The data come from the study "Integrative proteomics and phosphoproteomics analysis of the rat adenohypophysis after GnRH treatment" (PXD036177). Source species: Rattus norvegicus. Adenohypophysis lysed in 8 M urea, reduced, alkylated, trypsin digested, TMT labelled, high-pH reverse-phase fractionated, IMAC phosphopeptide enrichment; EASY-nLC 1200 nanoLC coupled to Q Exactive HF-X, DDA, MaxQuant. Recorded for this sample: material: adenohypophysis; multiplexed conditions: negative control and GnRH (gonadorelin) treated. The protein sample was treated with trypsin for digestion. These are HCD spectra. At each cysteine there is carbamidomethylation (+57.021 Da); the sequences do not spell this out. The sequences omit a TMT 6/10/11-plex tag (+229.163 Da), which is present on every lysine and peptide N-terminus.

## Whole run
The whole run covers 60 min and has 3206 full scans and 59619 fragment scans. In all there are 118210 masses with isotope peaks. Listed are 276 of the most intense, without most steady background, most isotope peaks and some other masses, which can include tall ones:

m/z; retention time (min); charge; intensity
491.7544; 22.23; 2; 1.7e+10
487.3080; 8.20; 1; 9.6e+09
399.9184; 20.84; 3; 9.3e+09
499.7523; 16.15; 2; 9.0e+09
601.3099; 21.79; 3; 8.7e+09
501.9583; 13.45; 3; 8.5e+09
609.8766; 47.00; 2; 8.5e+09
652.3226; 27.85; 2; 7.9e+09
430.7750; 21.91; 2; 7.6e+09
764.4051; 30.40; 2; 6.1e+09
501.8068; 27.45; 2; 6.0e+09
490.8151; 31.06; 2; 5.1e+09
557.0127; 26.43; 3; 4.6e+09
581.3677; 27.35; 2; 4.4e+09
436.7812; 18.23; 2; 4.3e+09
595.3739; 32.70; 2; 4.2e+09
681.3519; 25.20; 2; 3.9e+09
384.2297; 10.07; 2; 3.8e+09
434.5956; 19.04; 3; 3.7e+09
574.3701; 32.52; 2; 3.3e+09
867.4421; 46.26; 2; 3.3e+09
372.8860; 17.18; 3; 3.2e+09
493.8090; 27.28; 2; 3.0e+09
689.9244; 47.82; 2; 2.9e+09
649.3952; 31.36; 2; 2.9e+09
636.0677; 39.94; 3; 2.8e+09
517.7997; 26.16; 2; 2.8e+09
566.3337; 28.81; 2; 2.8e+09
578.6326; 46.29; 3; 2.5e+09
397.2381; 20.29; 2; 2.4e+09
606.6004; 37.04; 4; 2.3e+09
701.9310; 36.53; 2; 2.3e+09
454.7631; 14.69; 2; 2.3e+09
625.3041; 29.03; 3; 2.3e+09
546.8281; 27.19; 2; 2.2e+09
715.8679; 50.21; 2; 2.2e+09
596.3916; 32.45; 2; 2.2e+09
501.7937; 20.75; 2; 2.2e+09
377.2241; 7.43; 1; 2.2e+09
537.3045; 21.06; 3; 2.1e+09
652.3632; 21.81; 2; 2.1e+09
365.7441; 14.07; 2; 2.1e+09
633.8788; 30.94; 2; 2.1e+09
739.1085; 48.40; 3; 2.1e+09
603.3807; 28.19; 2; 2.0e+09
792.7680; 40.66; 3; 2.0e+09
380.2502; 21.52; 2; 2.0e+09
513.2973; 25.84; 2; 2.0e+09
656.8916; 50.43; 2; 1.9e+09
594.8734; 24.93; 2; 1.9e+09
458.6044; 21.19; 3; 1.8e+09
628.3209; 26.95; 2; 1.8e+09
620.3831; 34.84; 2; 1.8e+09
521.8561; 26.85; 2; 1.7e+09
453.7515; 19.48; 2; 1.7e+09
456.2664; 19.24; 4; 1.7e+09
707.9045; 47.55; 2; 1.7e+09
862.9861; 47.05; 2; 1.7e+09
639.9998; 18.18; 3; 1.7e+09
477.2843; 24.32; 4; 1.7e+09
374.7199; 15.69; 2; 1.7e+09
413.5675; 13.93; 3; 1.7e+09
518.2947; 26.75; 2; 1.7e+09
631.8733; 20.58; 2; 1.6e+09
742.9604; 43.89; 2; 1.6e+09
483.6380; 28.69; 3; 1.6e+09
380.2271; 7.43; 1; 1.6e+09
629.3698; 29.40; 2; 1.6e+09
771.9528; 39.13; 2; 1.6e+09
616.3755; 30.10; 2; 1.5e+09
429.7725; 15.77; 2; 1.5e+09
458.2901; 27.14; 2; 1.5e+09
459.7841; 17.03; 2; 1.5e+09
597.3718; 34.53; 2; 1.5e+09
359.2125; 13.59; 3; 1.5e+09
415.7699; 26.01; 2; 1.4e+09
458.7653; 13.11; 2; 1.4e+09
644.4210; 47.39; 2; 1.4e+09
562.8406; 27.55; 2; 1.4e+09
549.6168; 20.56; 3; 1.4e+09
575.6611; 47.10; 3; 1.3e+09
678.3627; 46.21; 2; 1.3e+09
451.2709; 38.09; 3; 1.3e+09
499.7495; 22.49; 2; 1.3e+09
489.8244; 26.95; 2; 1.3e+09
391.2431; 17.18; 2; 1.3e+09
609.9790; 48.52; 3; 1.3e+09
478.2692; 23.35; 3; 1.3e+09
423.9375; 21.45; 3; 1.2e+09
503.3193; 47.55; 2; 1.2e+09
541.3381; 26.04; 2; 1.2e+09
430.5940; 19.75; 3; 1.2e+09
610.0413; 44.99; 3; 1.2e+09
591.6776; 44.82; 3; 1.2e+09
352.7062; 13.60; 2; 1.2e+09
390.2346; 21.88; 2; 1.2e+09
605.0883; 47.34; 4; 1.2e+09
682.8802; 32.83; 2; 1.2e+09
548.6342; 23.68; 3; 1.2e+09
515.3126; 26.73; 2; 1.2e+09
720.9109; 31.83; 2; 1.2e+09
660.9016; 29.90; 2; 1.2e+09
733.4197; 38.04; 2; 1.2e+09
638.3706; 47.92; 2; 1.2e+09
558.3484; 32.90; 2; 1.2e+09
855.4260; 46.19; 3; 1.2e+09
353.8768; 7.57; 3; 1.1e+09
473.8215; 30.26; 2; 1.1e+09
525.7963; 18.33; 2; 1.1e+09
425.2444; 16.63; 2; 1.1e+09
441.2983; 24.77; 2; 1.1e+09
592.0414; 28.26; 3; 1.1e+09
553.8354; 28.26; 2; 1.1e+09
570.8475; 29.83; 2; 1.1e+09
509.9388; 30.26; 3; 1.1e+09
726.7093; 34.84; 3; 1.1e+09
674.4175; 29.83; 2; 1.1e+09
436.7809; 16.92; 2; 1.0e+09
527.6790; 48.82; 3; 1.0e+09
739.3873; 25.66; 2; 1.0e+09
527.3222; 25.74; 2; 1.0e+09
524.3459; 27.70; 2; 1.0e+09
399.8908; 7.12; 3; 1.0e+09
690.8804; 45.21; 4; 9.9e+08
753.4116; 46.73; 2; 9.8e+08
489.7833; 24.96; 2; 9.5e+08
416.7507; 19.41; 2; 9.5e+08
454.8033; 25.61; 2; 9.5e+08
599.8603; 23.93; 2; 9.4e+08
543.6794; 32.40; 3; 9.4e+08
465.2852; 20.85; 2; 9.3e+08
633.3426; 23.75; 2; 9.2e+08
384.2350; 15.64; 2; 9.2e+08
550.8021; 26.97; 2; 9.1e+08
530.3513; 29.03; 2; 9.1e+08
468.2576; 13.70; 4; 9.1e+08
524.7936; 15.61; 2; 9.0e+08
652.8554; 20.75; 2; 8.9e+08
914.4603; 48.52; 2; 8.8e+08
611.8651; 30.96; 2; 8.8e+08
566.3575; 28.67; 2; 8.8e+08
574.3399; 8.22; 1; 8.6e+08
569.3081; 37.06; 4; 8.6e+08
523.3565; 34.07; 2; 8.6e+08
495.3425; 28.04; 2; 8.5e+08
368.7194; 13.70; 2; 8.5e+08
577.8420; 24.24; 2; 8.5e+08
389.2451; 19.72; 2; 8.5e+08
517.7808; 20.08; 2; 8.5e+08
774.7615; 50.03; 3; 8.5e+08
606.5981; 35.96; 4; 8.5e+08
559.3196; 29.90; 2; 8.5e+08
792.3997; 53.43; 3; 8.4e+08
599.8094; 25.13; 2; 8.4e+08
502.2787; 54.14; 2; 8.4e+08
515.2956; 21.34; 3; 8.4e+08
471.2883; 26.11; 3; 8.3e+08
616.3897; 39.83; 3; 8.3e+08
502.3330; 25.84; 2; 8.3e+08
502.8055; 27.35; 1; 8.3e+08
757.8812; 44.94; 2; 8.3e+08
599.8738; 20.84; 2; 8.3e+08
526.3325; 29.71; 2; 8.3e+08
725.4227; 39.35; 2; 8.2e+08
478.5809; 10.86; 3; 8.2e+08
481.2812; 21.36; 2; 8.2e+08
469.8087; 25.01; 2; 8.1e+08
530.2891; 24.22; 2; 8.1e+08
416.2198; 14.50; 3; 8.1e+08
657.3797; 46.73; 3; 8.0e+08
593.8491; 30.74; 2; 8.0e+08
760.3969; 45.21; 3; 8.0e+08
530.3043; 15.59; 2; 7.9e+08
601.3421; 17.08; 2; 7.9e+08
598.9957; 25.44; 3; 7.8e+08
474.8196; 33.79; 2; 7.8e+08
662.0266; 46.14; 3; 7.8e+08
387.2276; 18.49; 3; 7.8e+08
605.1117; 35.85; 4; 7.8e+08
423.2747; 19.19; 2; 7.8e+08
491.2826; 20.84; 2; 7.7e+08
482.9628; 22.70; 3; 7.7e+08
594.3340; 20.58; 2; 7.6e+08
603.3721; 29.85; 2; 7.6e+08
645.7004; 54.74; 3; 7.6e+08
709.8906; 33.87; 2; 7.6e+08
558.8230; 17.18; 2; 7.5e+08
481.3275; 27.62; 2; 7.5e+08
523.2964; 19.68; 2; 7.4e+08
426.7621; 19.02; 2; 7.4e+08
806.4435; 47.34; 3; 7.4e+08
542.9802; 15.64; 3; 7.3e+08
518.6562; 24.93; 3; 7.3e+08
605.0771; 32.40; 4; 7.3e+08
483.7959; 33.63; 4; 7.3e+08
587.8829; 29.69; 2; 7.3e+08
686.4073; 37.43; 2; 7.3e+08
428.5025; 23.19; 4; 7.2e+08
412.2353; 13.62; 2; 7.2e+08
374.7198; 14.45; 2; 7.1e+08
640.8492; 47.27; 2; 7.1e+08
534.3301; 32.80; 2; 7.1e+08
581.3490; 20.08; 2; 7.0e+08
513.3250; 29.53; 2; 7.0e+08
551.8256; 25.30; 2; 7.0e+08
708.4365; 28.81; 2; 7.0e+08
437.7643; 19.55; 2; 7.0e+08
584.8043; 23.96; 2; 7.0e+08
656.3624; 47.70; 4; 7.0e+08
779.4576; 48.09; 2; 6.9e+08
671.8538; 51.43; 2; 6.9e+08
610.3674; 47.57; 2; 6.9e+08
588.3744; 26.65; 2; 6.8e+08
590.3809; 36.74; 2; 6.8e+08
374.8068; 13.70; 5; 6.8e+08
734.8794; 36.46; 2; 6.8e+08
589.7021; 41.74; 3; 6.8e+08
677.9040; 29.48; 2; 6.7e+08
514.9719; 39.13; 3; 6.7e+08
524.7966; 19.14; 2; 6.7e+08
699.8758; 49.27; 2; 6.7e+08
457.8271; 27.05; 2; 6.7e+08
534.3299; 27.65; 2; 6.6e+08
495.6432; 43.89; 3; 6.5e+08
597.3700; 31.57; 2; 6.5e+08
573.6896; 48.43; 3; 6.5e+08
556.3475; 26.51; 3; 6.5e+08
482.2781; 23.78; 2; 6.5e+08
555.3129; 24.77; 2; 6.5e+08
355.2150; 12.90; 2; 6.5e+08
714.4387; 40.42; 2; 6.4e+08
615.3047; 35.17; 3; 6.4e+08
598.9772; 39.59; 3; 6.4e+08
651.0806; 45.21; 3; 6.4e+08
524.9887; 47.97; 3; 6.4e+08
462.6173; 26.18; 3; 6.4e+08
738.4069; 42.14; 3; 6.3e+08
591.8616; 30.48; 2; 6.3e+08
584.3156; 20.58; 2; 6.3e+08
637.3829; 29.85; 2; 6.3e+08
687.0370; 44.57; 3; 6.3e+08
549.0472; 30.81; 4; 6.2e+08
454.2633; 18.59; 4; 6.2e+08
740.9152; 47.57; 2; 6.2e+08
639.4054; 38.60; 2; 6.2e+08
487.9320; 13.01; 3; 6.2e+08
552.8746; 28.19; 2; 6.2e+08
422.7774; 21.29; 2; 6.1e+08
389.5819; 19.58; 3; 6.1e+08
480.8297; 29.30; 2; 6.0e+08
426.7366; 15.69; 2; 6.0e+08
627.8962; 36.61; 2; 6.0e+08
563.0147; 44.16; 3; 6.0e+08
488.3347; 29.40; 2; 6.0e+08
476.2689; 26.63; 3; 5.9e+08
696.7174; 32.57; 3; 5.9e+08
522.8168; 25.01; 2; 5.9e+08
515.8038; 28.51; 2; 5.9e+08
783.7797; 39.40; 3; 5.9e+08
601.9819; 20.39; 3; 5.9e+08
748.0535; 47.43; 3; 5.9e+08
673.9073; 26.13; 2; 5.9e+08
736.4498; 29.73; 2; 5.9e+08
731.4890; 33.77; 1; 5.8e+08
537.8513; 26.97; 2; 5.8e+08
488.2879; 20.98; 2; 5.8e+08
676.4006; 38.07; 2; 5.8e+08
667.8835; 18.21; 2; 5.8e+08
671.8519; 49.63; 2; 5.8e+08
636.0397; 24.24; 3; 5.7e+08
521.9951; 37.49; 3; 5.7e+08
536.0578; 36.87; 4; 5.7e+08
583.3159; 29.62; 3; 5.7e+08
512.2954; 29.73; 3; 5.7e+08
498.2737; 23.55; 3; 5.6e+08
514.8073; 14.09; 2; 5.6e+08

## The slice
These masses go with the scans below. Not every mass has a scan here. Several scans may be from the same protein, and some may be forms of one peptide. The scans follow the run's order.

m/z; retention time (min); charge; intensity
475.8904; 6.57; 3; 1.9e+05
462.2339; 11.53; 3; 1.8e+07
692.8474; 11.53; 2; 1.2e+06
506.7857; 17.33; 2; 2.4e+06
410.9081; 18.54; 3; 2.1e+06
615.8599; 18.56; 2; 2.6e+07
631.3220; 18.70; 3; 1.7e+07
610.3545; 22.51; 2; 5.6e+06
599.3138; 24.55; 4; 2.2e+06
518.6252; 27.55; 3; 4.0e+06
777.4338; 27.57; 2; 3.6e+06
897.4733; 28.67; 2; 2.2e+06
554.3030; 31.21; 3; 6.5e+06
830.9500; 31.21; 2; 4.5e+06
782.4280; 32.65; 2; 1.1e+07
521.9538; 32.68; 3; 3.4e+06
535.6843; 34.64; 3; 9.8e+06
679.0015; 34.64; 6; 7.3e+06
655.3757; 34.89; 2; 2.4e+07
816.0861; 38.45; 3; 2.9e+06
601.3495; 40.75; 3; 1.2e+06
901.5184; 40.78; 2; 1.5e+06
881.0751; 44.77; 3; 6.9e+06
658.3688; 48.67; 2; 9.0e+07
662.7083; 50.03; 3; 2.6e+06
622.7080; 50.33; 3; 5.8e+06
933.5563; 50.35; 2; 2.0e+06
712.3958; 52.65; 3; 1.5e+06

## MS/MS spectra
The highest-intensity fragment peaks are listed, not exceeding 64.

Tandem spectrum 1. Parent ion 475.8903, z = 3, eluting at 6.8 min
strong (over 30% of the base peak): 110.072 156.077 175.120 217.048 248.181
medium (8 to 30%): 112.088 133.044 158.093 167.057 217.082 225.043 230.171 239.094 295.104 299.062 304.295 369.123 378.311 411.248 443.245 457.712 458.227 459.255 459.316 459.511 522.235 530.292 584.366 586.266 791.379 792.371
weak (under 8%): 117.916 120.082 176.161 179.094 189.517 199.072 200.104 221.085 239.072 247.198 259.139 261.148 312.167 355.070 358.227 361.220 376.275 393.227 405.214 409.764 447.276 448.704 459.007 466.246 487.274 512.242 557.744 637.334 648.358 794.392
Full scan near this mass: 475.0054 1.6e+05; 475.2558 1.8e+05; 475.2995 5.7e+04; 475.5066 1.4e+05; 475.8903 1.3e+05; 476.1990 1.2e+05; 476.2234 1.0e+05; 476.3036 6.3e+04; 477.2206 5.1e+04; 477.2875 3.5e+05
Assignments:
immonium H 110.072
immonium C(cam) 133.044
y1 156.077
cleaved tag 230.171
y3 312.167
b1 393.227
b5-H2O²⁺ 448.704
b5²⁺ 457.712
y5 512.242
b6²⁺ 522.235
b2 530.292
b7²⁺ 557.744
b8²⁺ 586.266
Best match: YHCSHEAGVH
Match probability: 0.99

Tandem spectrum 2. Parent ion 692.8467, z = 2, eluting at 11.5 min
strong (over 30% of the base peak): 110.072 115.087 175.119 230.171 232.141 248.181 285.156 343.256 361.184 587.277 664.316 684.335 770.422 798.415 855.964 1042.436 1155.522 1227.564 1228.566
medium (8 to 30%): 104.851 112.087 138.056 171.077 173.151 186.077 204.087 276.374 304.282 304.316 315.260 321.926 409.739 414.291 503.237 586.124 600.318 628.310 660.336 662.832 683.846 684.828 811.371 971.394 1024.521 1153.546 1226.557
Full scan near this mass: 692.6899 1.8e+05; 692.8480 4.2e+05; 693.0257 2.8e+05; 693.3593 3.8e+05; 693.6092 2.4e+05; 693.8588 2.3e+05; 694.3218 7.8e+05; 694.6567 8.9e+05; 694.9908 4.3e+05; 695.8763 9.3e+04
Assignments:
immonium H 110.072
immonium R-NH3 112.087
y1 175.119
cleaved tag 230.171
y2 232.141
a1 315.260
b1 343.256
y3 361.184
b2 414.291
y5 587.277
p-H2O²⁺ 683.846
p-NH3²⁺ 684.335
a5 770.422
b5 798.415
y7 811.371
y8 971.394
b7 1024.521
y9 1042.436
b8 1153.546
Best match: LACSHPEEGR
Match probability: 0.99

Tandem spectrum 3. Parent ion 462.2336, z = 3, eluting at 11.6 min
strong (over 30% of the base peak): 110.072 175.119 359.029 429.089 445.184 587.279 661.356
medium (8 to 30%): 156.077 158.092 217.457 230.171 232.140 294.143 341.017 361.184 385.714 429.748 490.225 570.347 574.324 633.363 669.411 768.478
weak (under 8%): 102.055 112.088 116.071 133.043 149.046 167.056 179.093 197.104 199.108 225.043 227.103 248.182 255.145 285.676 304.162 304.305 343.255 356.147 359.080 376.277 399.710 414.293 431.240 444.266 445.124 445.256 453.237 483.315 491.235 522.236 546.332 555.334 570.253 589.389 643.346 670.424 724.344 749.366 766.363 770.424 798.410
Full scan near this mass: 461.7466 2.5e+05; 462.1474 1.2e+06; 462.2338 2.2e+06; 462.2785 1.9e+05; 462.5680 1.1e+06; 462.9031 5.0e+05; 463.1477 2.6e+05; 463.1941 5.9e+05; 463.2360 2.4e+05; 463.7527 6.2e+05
Same neutral mass as scan 2, at another charge and at about the same time. Recurring here: scan 2's b1, b2, b5, y1, y2, y3 and y5.
Assignments:
immonium E 102.055
immonium H 110.072
immonium R-NH3 112.088
immonium C(cam) 133.043
y1-NH3 158.092
y1 175.119
int(PE-CO) 199.108
int(PE) 227.103
cleaved tag 230.171
y2 232.140
y5²⁺ 294.143
b1 343.255
int(PEE) 356.147
y3 361.184
b5²⁺ 399.710
b2 414.293
y4 490.225
a3 546.332
y5-NH3 570.253
b3 574.324
y5 587.279
a4 633.363
b4-H2O 643.346
b4 661.356
y6 724.344
a5 770.424
b5 798.410
Best match: LACSHPEEGR
Match probability: 0.99

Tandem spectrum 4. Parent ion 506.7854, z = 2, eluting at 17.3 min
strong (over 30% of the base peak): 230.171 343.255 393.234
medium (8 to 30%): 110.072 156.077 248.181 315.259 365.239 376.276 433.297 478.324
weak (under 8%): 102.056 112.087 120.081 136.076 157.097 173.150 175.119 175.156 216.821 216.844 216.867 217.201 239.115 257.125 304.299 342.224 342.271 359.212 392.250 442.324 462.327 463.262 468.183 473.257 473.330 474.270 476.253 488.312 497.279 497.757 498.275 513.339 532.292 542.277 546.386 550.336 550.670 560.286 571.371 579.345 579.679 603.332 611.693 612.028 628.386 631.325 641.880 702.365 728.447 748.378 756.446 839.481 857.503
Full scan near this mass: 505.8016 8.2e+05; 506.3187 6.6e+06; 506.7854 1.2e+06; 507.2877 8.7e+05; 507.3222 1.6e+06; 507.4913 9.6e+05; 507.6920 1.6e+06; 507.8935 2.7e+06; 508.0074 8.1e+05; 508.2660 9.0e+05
Assignments:
immonium E 102.056
immonium H 110.072
y1 156.077
cleaved tag 230.171
y2-H2O 239.115
y2 257.125
a1 315.259
b1 343.255
b2 442.324
p-NH3²⁺ 498.275
b3 571.371
b4 628.386
a5 728.447
b5 756.446
b6-H2O 839.481
Best match: LVEGQTH
Match probability: 0.98

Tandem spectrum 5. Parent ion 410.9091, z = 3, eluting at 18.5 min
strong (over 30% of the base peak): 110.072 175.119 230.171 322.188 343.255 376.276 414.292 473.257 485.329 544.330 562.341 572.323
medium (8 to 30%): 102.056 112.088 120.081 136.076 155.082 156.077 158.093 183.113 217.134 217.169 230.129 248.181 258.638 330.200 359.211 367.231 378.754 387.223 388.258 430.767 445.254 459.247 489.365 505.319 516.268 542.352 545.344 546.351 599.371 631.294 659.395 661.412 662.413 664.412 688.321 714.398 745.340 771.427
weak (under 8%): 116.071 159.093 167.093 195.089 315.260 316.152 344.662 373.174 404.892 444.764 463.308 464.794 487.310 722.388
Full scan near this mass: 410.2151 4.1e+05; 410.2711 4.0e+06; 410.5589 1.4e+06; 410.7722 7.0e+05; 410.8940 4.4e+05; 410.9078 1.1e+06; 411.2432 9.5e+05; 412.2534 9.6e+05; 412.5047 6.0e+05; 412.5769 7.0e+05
Assignments:
immonium E 102.056
cleaved tag 230.171
y4²⁺ 330.200
b1 359.211
y1 376.276
b2 473.257
y2-H2O 487.310
y2 505.319
a3 544.330
y3 562.341
b3 572.323
y4 659.395
Best match: ENVPGEK
Match probability: 0.98

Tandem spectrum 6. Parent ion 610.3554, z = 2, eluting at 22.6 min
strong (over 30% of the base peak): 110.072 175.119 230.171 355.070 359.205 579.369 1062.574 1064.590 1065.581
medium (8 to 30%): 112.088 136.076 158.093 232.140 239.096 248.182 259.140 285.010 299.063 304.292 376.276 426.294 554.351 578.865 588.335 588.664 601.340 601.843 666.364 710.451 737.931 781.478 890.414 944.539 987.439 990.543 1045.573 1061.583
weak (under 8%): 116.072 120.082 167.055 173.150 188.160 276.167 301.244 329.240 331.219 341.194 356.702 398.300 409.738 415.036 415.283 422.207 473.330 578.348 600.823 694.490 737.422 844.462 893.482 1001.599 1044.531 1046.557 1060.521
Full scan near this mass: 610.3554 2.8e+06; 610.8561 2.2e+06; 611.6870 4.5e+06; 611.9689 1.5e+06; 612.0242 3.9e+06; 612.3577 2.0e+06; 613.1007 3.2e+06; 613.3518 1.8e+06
Assignments:
immonium R-NH3 112.088
immonium Y 136.076
y1-NH3 158.093
y1 175.119
cleaved tag 230.171
y2-NH3 259.140
y2 276.167
a2 398.300
y3-NH3 422.207
b2 426.294
b3 554.351
p-H2O²⁺ 601.340
p-NH3²⁺ 601.843
y6 666.364
b5 710.451
b6 781.478
y8 893.482
b7 944.539
b8 1045.573
Best match: PVQGVAYTR
Match probability: 0.99

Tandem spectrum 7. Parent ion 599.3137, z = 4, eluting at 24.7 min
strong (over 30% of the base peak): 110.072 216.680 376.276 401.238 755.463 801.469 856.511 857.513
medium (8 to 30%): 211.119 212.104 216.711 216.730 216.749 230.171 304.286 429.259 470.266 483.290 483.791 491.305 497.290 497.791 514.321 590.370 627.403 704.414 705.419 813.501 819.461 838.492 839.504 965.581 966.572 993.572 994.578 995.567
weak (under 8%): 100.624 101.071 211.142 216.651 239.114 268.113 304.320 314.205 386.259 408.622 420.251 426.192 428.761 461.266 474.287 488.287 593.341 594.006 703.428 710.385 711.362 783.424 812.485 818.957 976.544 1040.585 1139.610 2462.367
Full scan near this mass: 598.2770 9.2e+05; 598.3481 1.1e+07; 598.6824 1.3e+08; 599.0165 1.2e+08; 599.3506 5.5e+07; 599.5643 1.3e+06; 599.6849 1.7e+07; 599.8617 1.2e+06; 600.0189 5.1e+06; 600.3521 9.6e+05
Assignments: none made
Best match: none found

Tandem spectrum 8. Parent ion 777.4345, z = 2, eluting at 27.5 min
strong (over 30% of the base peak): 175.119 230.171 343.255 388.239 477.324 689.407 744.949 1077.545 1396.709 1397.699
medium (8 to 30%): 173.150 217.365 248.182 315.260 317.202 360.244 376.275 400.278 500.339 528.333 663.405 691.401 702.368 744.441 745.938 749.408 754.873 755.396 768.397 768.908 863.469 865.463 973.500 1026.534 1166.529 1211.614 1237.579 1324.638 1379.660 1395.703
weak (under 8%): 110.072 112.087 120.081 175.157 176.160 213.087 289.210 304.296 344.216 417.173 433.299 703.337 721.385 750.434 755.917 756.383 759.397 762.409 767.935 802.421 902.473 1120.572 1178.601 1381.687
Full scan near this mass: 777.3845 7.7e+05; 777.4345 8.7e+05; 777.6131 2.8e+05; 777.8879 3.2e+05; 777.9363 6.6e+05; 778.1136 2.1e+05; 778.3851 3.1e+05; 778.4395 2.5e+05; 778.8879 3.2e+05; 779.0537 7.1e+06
Assignments:
cleaved tag 230.171
a1 315.260
b1 343.255
y1 376.275
b2 400.278
y2 477.324
a3 500.339
b3 528.333
a4 663.405
y4 689.407
b4 691.401
y6 863.469
b6 865.463
y7 1026.534
b8 1077.545
b9 1178.601
y9 1211.614
Best match: LGQYSSPDTK
Match probability: 0.99

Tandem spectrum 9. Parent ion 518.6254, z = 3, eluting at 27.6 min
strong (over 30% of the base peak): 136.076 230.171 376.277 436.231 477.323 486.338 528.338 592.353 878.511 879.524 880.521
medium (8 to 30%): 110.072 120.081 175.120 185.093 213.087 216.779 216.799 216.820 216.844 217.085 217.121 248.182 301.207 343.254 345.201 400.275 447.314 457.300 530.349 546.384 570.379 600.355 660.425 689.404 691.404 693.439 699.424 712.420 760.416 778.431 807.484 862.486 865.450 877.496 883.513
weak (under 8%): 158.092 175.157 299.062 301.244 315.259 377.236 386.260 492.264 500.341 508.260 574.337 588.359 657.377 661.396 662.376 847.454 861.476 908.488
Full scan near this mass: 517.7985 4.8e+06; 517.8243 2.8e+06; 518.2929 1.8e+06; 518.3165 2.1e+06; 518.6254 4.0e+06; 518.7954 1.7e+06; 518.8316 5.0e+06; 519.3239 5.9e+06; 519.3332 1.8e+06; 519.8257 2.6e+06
The same neutral mass as scan 8, in a different charge state and at about the same time. Shared peaks include that scan's b1, b2, b3, b4, b6, y1, y2 and y4.
Assignments:
immonium Y 136.076
cleaved tag 230.171
a1 315.259
b1 343.254
y4²⁺ 345.201
y1 376.277
b2 400.275
y2 477.323
a3 500.341
b3 528.338
y3-H2O 574.337
y3 592.353
y4 689.404
b4 691.404
b5-H2O 760.416
b5 778.431
b6-H2O 847.454
b6 865.450
Best match: LGQYSSPDTK
Match probability: 0.99

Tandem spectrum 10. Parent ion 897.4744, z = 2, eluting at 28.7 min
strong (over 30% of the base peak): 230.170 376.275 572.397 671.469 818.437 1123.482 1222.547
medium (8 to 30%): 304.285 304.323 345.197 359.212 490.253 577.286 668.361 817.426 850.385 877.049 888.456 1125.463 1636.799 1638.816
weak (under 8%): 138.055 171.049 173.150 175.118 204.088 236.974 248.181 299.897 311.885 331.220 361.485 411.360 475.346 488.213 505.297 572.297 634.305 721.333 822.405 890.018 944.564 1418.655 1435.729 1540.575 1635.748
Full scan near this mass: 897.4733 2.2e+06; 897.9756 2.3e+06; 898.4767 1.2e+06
Assignments:
cleaved tag 230.170
a1 331.220
b1 359.212
y1 376.275
y2 475.346
b2 490.253
y3 572.397
b3 577.286
b4 634.305
y4 671.469
b5 721.333
b6 850.385
p-H2O²⁺ 888.456
y7 944.564
b9 1123.482
b10 1222.547
b12 1418.655
y12 1435.729
Best match: EMSGSEASDVPVK
Match probability: 0.99

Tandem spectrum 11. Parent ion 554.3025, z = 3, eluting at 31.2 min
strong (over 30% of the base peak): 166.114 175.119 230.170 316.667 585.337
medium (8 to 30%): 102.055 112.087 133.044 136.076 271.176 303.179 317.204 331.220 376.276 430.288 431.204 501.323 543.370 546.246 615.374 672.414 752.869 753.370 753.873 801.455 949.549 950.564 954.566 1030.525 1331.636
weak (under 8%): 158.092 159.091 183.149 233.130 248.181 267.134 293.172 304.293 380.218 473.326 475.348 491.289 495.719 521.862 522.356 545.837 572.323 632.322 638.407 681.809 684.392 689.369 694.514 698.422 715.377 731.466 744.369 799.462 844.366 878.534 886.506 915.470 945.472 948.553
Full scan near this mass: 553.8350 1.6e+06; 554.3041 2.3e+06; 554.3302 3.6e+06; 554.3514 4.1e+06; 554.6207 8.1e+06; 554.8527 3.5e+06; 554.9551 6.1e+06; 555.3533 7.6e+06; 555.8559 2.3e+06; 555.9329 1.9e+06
Assignments:
immonium E 102.055
immonium R-NH3 112.087
immonium C(cam) 133.044
y1-NH3 158.092
y1 175.119
cleaved tag 230.170
y5²⁺ 293.172
a3 473.326
b3 501.323
y5 585.337
b4 615.374
y6 698.422
y7 799.462
y8 886.506
b7-H2O 945.472
Best match: ATVNCSTIPIAER
Match probability: 0.98

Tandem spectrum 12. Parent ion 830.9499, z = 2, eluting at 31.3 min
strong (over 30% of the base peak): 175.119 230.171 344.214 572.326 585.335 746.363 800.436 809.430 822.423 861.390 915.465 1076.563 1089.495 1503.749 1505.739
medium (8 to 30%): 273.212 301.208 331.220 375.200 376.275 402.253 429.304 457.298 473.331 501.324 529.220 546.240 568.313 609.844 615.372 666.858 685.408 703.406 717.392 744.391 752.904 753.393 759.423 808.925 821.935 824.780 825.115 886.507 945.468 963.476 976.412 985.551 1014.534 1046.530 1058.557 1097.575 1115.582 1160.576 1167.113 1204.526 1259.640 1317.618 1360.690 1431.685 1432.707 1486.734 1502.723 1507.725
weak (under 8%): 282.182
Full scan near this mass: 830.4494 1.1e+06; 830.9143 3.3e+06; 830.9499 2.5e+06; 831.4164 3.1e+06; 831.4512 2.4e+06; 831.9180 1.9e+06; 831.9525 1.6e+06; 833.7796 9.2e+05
Same neutral mass as scan 11, at another charge and at about the same time. Shared peaks include scan 11's b3, b4, y1, y5 and y8.
Assignments:
y1 175.119
cleaved tag 230.171
a1 273.212
int(PIA) 282.182
b1 301.208
y3 375.200
b2 402.253
a3 473.331
b3 501.324
y5-NH3 568.313
y5 585.335
b4 615.372
p-H2O²⁺ 821.935
y8 886.507
b7-H2O 945.468
b7 963.476
y9 1046.530
b8-H2O 1058.557
b8 1076.563
y10 1160.576
y11 1259.640
y12 1360.690
Best match: ATVNCSTIPIAER
Match probability: 0.99

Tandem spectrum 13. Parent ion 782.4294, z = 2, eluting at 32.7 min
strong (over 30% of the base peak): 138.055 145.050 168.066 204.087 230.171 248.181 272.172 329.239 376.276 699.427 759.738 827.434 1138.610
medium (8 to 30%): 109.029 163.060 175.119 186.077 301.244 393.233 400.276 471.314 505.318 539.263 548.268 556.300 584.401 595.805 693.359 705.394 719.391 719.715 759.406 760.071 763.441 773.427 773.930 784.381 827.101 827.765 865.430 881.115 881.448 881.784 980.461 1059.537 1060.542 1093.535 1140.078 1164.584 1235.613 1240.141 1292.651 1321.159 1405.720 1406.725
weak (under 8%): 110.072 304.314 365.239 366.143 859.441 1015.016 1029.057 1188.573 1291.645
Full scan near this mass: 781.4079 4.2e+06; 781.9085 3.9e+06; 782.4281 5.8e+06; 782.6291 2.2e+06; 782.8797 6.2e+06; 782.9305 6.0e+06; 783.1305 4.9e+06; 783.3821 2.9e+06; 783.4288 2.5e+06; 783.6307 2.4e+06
Assignments:
cleaved tag 230.171
a1 301.244
b1 329.239
y1 376.276
b2 400.276
b3 471.314
y2 505.318
b4 584.401
b5 699.427
y4 705.394
p-H2O²⁺ 773.427
p-H2O²⁺+i 773.930
b6 859.441
y5 865.430
y6 980.461
b8 1059.537
b8+i 1060.542
y7 1093.535
y8 1164.584
b9 1188.573
y9 1235.613
Best match: VAALDCAEEK
Match probability: 0.99

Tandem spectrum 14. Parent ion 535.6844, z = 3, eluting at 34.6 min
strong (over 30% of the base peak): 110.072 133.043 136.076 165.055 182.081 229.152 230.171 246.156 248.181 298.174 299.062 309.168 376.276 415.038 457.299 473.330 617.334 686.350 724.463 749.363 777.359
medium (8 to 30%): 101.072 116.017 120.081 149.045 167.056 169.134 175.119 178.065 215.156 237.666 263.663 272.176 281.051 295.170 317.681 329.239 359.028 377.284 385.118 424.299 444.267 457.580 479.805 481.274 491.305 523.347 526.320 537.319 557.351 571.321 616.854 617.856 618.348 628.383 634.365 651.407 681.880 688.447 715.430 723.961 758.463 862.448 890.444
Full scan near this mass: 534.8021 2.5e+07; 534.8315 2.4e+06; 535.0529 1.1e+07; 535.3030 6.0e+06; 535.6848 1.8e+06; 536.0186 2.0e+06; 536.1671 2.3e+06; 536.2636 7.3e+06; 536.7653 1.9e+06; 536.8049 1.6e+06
Assignments:
immonium F 120.081
cleaved tag 230.171
b1 329.239
y1 376.276
b2 444.267
y2 473.330
b3 557.351
Best match: VDLKAFPK
Match probability: 0.25

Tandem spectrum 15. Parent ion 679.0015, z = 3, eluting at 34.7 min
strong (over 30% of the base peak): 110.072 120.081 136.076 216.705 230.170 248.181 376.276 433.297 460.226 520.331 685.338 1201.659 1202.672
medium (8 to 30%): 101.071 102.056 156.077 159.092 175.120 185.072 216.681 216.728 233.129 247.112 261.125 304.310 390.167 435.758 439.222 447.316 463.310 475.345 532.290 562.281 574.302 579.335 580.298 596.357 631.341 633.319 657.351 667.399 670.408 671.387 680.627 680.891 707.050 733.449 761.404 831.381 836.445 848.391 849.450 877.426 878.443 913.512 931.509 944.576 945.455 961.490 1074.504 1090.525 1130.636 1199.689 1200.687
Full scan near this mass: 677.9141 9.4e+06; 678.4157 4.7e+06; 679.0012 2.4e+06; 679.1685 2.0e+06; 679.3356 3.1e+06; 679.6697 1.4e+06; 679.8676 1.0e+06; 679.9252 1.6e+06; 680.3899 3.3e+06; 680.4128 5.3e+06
Assignments:
immonium Q 101.071
immonium E 102.056
immonium Y 136.076
y1 175.120
cleaved tag 230.170
b2 460.226
y4 562.281
y5 633.319
b4 685.338
y7-NH3 831.381
y7 848.391
b6 945.455
y8 961.490
b7 1074.504
y9 1090.525
Best match: DDPQPYELNTAINCR
Match probability: 0.90

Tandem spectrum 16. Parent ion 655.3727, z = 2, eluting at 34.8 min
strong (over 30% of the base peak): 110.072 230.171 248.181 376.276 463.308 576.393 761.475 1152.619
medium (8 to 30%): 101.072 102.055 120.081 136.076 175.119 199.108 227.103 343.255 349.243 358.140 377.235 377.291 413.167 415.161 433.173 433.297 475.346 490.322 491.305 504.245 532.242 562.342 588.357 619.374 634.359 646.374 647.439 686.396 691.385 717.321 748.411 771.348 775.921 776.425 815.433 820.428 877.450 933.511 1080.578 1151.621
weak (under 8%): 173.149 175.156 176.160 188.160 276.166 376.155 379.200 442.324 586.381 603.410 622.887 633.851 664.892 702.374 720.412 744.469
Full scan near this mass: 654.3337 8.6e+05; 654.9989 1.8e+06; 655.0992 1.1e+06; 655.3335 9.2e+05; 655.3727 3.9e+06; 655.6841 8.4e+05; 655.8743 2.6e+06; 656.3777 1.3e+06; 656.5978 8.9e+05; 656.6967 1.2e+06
Assignments:
immonium E 102.055
immonium F 120.081
cleaved tag 230.171
a1 349.243
y1 376.276
b1 377.235
y2 433.297
b2 490.322
y3 562.342
b3 619.374
p-H2O²⁺ 646.374
y4 691.385
a4 720.412
b4 748.411
y5 820.428
b5 877.450
y6 933.511
Best match: FLEEEGK
Match probability: 0.99

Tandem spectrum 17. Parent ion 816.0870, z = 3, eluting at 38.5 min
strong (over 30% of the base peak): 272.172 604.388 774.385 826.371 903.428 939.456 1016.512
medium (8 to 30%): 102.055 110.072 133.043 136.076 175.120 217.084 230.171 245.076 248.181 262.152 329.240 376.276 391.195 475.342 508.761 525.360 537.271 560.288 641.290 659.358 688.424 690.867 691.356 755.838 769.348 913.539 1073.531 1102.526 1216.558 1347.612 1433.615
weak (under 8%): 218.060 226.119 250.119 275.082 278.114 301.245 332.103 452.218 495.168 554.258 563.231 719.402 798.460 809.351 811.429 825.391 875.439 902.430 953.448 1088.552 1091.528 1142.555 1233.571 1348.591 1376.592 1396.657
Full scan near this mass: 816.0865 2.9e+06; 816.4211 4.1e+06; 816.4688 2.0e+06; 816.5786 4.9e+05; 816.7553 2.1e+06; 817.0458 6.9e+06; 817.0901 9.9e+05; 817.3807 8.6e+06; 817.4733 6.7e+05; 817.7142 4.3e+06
Assignments:
immonium E 102.055
immonium H 110.072
immonium Y 136.076
y1 175.120
cleaved tag 230.171
y2 272.172
a1 301.245
b1 329.240
b3 525.360
b4 688.424
b10²⁺ 690.867
b12²⁺ 811.429
y6 825.391
b6 913.539
y7 953.448
y11 1396.657
Best match: VPVYPQHSENIQYFQDPR
Match probability: 0.99

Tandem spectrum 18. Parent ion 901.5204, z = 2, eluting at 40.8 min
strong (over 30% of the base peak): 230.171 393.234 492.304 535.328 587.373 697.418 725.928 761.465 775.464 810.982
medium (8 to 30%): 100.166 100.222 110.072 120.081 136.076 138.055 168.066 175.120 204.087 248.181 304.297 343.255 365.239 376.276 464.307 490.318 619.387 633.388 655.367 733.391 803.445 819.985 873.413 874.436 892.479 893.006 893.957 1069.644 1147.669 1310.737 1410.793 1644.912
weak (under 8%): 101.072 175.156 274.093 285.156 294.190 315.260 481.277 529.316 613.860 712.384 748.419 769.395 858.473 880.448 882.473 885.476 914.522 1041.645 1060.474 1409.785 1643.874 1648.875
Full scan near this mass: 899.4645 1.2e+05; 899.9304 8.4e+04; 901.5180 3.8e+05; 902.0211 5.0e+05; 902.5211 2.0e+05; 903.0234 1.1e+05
Assignments:
immonium Q 101.072
immonium Y 136.076
cleaved tag 230.171
int(VQG) 285.156
a1 365.239
b1 393.234
a2 464.307
int(PVQGV) 481.277
b2 492.304
b7²⁺ 633.388
b3 655.367
b8²⁺ 697.418
b4 712.384
b9²⁺ 725.928
y7 733.391
b10²⁺ 775.464
b11²⁺ 810.982
p-NH3²⁺ 893.006
b5 1069.644
y9 1147.669
y10 1310.737
Best match: YVYGKPVQGVAY
Match probability: 0.99

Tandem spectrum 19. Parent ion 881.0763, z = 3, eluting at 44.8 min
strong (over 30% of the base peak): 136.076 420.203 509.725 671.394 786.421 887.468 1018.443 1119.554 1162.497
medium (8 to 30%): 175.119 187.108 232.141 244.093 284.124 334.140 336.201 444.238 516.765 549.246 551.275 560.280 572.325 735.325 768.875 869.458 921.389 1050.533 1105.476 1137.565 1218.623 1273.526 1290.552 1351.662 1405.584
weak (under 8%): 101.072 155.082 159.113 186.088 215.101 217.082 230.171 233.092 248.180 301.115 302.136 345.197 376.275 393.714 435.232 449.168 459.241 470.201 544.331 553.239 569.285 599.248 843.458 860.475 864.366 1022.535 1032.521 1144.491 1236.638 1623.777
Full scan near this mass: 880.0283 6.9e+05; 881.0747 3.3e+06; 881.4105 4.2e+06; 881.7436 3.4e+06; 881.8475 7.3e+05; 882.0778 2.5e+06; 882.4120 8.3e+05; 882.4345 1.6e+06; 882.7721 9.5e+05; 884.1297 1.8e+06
Assignments:
immonium Q 101.072
immonium Y 136.076
int(PG) 155.082
int(SV-CO) 159.113
y1 175.119
int(QG) 186.088
int(SV) 187.108
int(DT) 217.082
cleaved tag 230.171
y2 232.141
int(DQ) 244.093
int(PGE) 284.124
int(DQG) 301.115
int(SVD) 302.136
b1 345.197
y4 420.203
b2 459.241
int(PGEW) 470.201
y9²⁺ 509.725
a3 544.331
y5 549.246
y10²⁺ 553.239
b3 572.325
int(PGEWE) 599.248
b4 671.394
y6 735.325
b5 786.421
y7 864.366
b6-H2O 869.458
b6 887.468
y8 921.389
y9 1018.443
a7 1022.535
b7-H2O 1032.521
b7 1050.533
y10 1105.476
b8-H2O 1119.554
b8 1137.565
y11-H2O 1144.491
y11 1162.497
b9-H2O 1218.623
b9 1236.638
y12-NH3 1273.526
y12 1290.552
b10 1351.662
y13 1405.584
b13 1623.777
Best match: DNLVDTYSVDQGSPGEWEGMGR
Match probability: 0.99

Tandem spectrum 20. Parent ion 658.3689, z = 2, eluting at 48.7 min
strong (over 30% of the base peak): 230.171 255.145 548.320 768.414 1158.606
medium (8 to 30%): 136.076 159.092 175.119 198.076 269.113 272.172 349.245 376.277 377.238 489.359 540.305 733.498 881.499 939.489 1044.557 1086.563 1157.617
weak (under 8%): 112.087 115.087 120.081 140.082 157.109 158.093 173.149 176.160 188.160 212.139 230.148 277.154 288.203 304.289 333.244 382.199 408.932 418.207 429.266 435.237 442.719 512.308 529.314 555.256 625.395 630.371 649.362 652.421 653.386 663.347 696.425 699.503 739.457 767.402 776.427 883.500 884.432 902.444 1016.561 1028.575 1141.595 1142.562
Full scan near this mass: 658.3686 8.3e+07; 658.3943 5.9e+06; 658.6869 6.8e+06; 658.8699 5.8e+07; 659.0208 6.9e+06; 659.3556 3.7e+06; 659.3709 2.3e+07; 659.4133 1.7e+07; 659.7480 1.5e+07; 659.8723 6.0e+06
Assignments:
immonium R-NH3 112.087
immonium F 120.081
immonium Y 136.076
y1-H2O 157.109
y1-NH3 158.093
y1 175.119
cleaved tag 230.171
y2-NH3 255.145
y2 272.172
int(YL) 277.154
a1 349.245
b1 377.238
y3-NH3 418.207
y3 435.237
a2 512.308
b2 540.305
y4 548.320
a3 625.395
p-H2O²⁺ 649.362
b3 653.386
y5 663.347
b4 768.414
y6 776.427
b5 881.499
y7 939.489
a6 1016.561
b6 1044.557
Best match: FYLDLYPR
Match probability: 0.99

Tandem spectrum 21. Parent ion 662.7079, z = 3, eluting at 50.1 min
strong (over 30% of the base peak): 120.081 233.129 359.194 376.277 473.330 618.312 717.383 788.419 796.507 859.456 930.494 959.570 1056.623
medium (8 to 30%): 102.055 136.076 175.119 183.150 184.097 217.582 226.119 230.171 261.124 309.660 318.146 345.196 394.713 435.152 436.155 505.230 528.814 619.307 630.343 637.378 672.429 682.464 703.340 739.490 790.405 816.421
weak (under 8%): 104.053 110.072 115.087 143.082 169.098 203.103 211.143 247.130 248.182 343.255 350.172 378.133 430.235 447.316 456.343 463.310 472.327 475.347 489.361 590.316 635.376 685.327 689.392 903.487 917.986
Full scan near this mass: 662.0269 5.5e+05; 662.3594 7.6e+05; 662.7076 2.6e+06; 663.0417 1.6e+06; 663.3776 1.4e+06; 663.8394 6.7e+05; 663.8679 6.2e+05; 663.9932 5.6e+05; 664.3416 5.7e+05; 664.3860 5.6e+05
Assignments:
int(AA-CO) 115.087
immonium Y 136.076
int(AA) 143.082
int(AP) 169.098
y1 175.119
int(PI-CO) 183.150
int(PI) 211.143
cleaved tag 230.171
int(PY-CO) 233.129
int(PY) 261.124
int(PYG) 318.146
b1 345.196
y4 472.327
b2 505.230
y10²⁺ 528.814
a3 590.316
b3 618.312
y13²⁺ 635.376
y6 682.464
a4 689.392
b4 717.383
y7 739.490
b5 788.419
y8 796.507
b6 859.456
b7 930.494
y9 959.570
y10 1056.623
Best match: DCLVAAAPYGGPIALLR
Match probability: 0.99

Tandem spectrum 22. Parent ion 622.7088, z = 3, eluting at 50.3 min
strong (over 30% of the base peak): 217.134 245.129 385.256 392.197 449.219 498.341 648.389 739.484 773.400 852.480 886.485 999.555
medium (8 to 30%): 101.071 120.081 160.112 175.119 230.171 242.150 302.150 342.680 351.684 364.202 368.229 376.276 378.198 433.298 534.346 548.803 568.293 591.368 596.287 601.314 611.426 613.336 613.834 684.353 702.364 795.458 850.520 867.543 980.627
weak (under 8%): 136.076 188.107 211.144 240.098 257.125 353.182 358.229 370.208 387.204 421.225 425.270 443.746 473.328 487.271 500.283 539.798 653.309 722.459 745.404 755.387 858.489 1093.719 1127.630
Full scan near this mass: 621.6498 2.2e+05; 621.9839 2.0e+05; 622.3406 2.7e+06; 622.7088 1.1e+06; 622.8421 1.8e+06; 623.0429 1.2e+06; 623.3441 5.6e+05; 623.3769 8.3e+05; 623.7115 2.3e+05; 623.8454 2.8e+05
Assignments:
immonium Q 101.071
y1 175.119
cleaved tag 230.171
b1 358.229
y3-NH3 368.229
int(LQQ) 370.208
y3 385.256
b2 487.271
y4 498.341
b3 601.314
y5 611.426
b4-H2O 684.353
b4 702.364
y6-NH3 722.459
y6 739.484
a5 745.404
b5-H2O 755.387
b5 773.400
y7-NH3 850.520
a6 858.489
y7 867.543
b6 886.485
y8 980.627
y9 1093.719
b8 1127.630
Best match: QENTAILQQLLPLR
Match probability: 0.99

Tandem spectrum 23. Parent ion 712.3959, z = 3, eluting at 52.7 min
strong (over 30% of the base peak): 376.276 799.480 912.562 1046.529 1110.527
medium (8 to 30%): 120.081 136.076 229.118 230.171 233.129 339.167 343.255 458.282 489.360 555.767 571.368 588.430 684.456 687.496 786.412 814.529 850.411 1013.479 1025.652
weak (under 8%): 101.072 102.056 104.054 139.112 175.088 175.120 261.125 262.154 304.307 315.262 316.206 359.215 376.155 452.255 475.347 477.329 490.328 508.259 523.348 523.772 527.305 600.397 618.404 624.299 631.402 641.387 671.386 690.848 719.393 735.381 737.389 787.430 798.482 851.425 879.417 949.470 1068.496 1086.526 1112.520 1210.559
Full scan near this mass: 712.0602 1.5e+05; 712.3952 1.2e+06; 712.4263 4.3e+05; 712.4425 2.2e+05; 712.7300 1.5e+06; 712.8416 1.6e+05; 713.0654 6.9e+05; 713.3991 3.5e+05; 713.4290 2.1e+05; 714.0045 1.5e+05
Assignments:
immonium E 102.056
immonium M 104.054
immonium Y 136.076
y1 175.120
int(LD) 229.118
cleaved tag 230.171
int(PY-CO) 233.129
int(PY) 261.125
y2 262.154
b1 359.215
b2 458.282
y4 508.259
y9-CH4SO²⁺ 523.772
y9²⁺ 555.767
b3 571.368
y6-CH4SO 671.386
b4 684.456
y6 735.381
y7-CH4SO 786.412
b5 799.480
y7 850.411
b6 912.562
y8 1013.479
b7 1025.652
y9-CH4SO 1046.529
y9 1110.527
Best match: EVILDLIPYDNIM(ox)VSR
Match probability: 0.99

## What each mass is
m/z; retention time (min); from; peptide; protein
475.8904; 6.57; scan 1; YHCSHEAGVH; Nup88
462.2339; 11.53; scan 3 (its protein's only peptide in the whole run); LACSHPEEGR; Caly (rests on one peptide)
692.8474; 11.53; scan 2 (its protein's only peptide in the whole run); LACSHPEEGR; Caly (rests on one peptide)
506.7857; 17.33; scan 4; LVEGQTH; C4
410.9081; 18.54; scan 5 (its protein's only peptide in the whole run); ENVPGEK; Sh3bgr (rests on one peptide)
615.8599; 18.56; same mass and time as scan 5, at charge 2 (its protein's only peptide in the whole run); ENVPGEK; Sh3bgr (rests on one peptide)
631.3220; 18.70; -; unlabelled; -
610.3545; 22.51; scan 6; PVQGVAYTR; C4
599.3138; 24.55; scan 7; unlabelled; -
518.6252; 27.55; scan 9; LGQYSSPDTK; C4
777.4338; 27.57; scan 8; LGQYSSPDTK; C4
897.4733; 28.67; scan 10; EMSGSEASDVPVK; C4
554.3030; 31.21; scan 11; ATVNCSTIPIAER; Nup88
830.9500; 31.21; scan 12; ATVNCSTIPIAER; Nup88
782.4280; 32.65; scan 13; VAALDCAEEK; Qsox2
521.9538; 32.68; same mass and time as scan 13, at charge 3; VAALDCAEEK; Qsox2
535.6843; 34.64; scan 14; VDLKAFPK (only a guess); -
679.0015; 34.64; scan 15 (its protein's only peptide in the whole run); DDPQPYELNTAINCR; Mepce (rests on one peptide)
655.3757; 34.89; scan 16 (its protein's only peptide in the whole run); FLEEEGK; Thnsl1 (rests on one peptide)
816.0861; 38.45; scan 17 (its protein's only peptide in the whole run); VPVYPQHSENIQYFQDPR; Rc3h2 (rests on one peptide)
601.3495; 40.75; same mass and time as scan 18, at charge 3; YVYGKPVQGVAY; C4
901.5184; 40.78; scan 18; YVYGKPVQGVAY; C4
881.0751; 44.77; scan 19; DNLVDTYSVDQGSPGEWEGMGR; Qsox2
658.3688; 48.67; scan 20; FYLDLYPR; Nln (or a close relative)
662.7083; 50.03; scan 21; DCLVAAAPYGGPIALLR; Vps16
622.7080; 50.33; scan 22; QENTAILQQLLPLR; Nln
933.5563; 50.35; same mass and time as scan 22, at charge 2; QENTAILQQLLPLR; Nln
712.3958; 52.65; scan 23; EVILDLIPYDNIM(ox)VSR; Qsox2

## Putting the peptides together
- Scans 1, 11 and 12: 2 peptides of Nuclear pore complex protein Nup88 (Nup88, O08658). These scans cover residues 153-165 and 406-415 of its 742 residues.
- Scans 4, 6, 8, 9, 10 and 18: 5 peptides of Complement C4 (C4, P08649). These scans cover residues 268-281, 303-309, 390-402 and 689-698 of its 1737 residues.
- Scans 13, 19 and 23: 3 peptides of Sulfhydryl oxidase (Qsox2, D3ZP13). These scans cover residues 161-170, 269-284 and 609-630 of its 742 residues.
- Scans 20 and 22: 2 peptides of Neurolysin, mitochondrial (Nln, P42676). These scans cover residues 274-287 and 435-442 of its 704 residues. 1 of the peptides could also come from a close relative.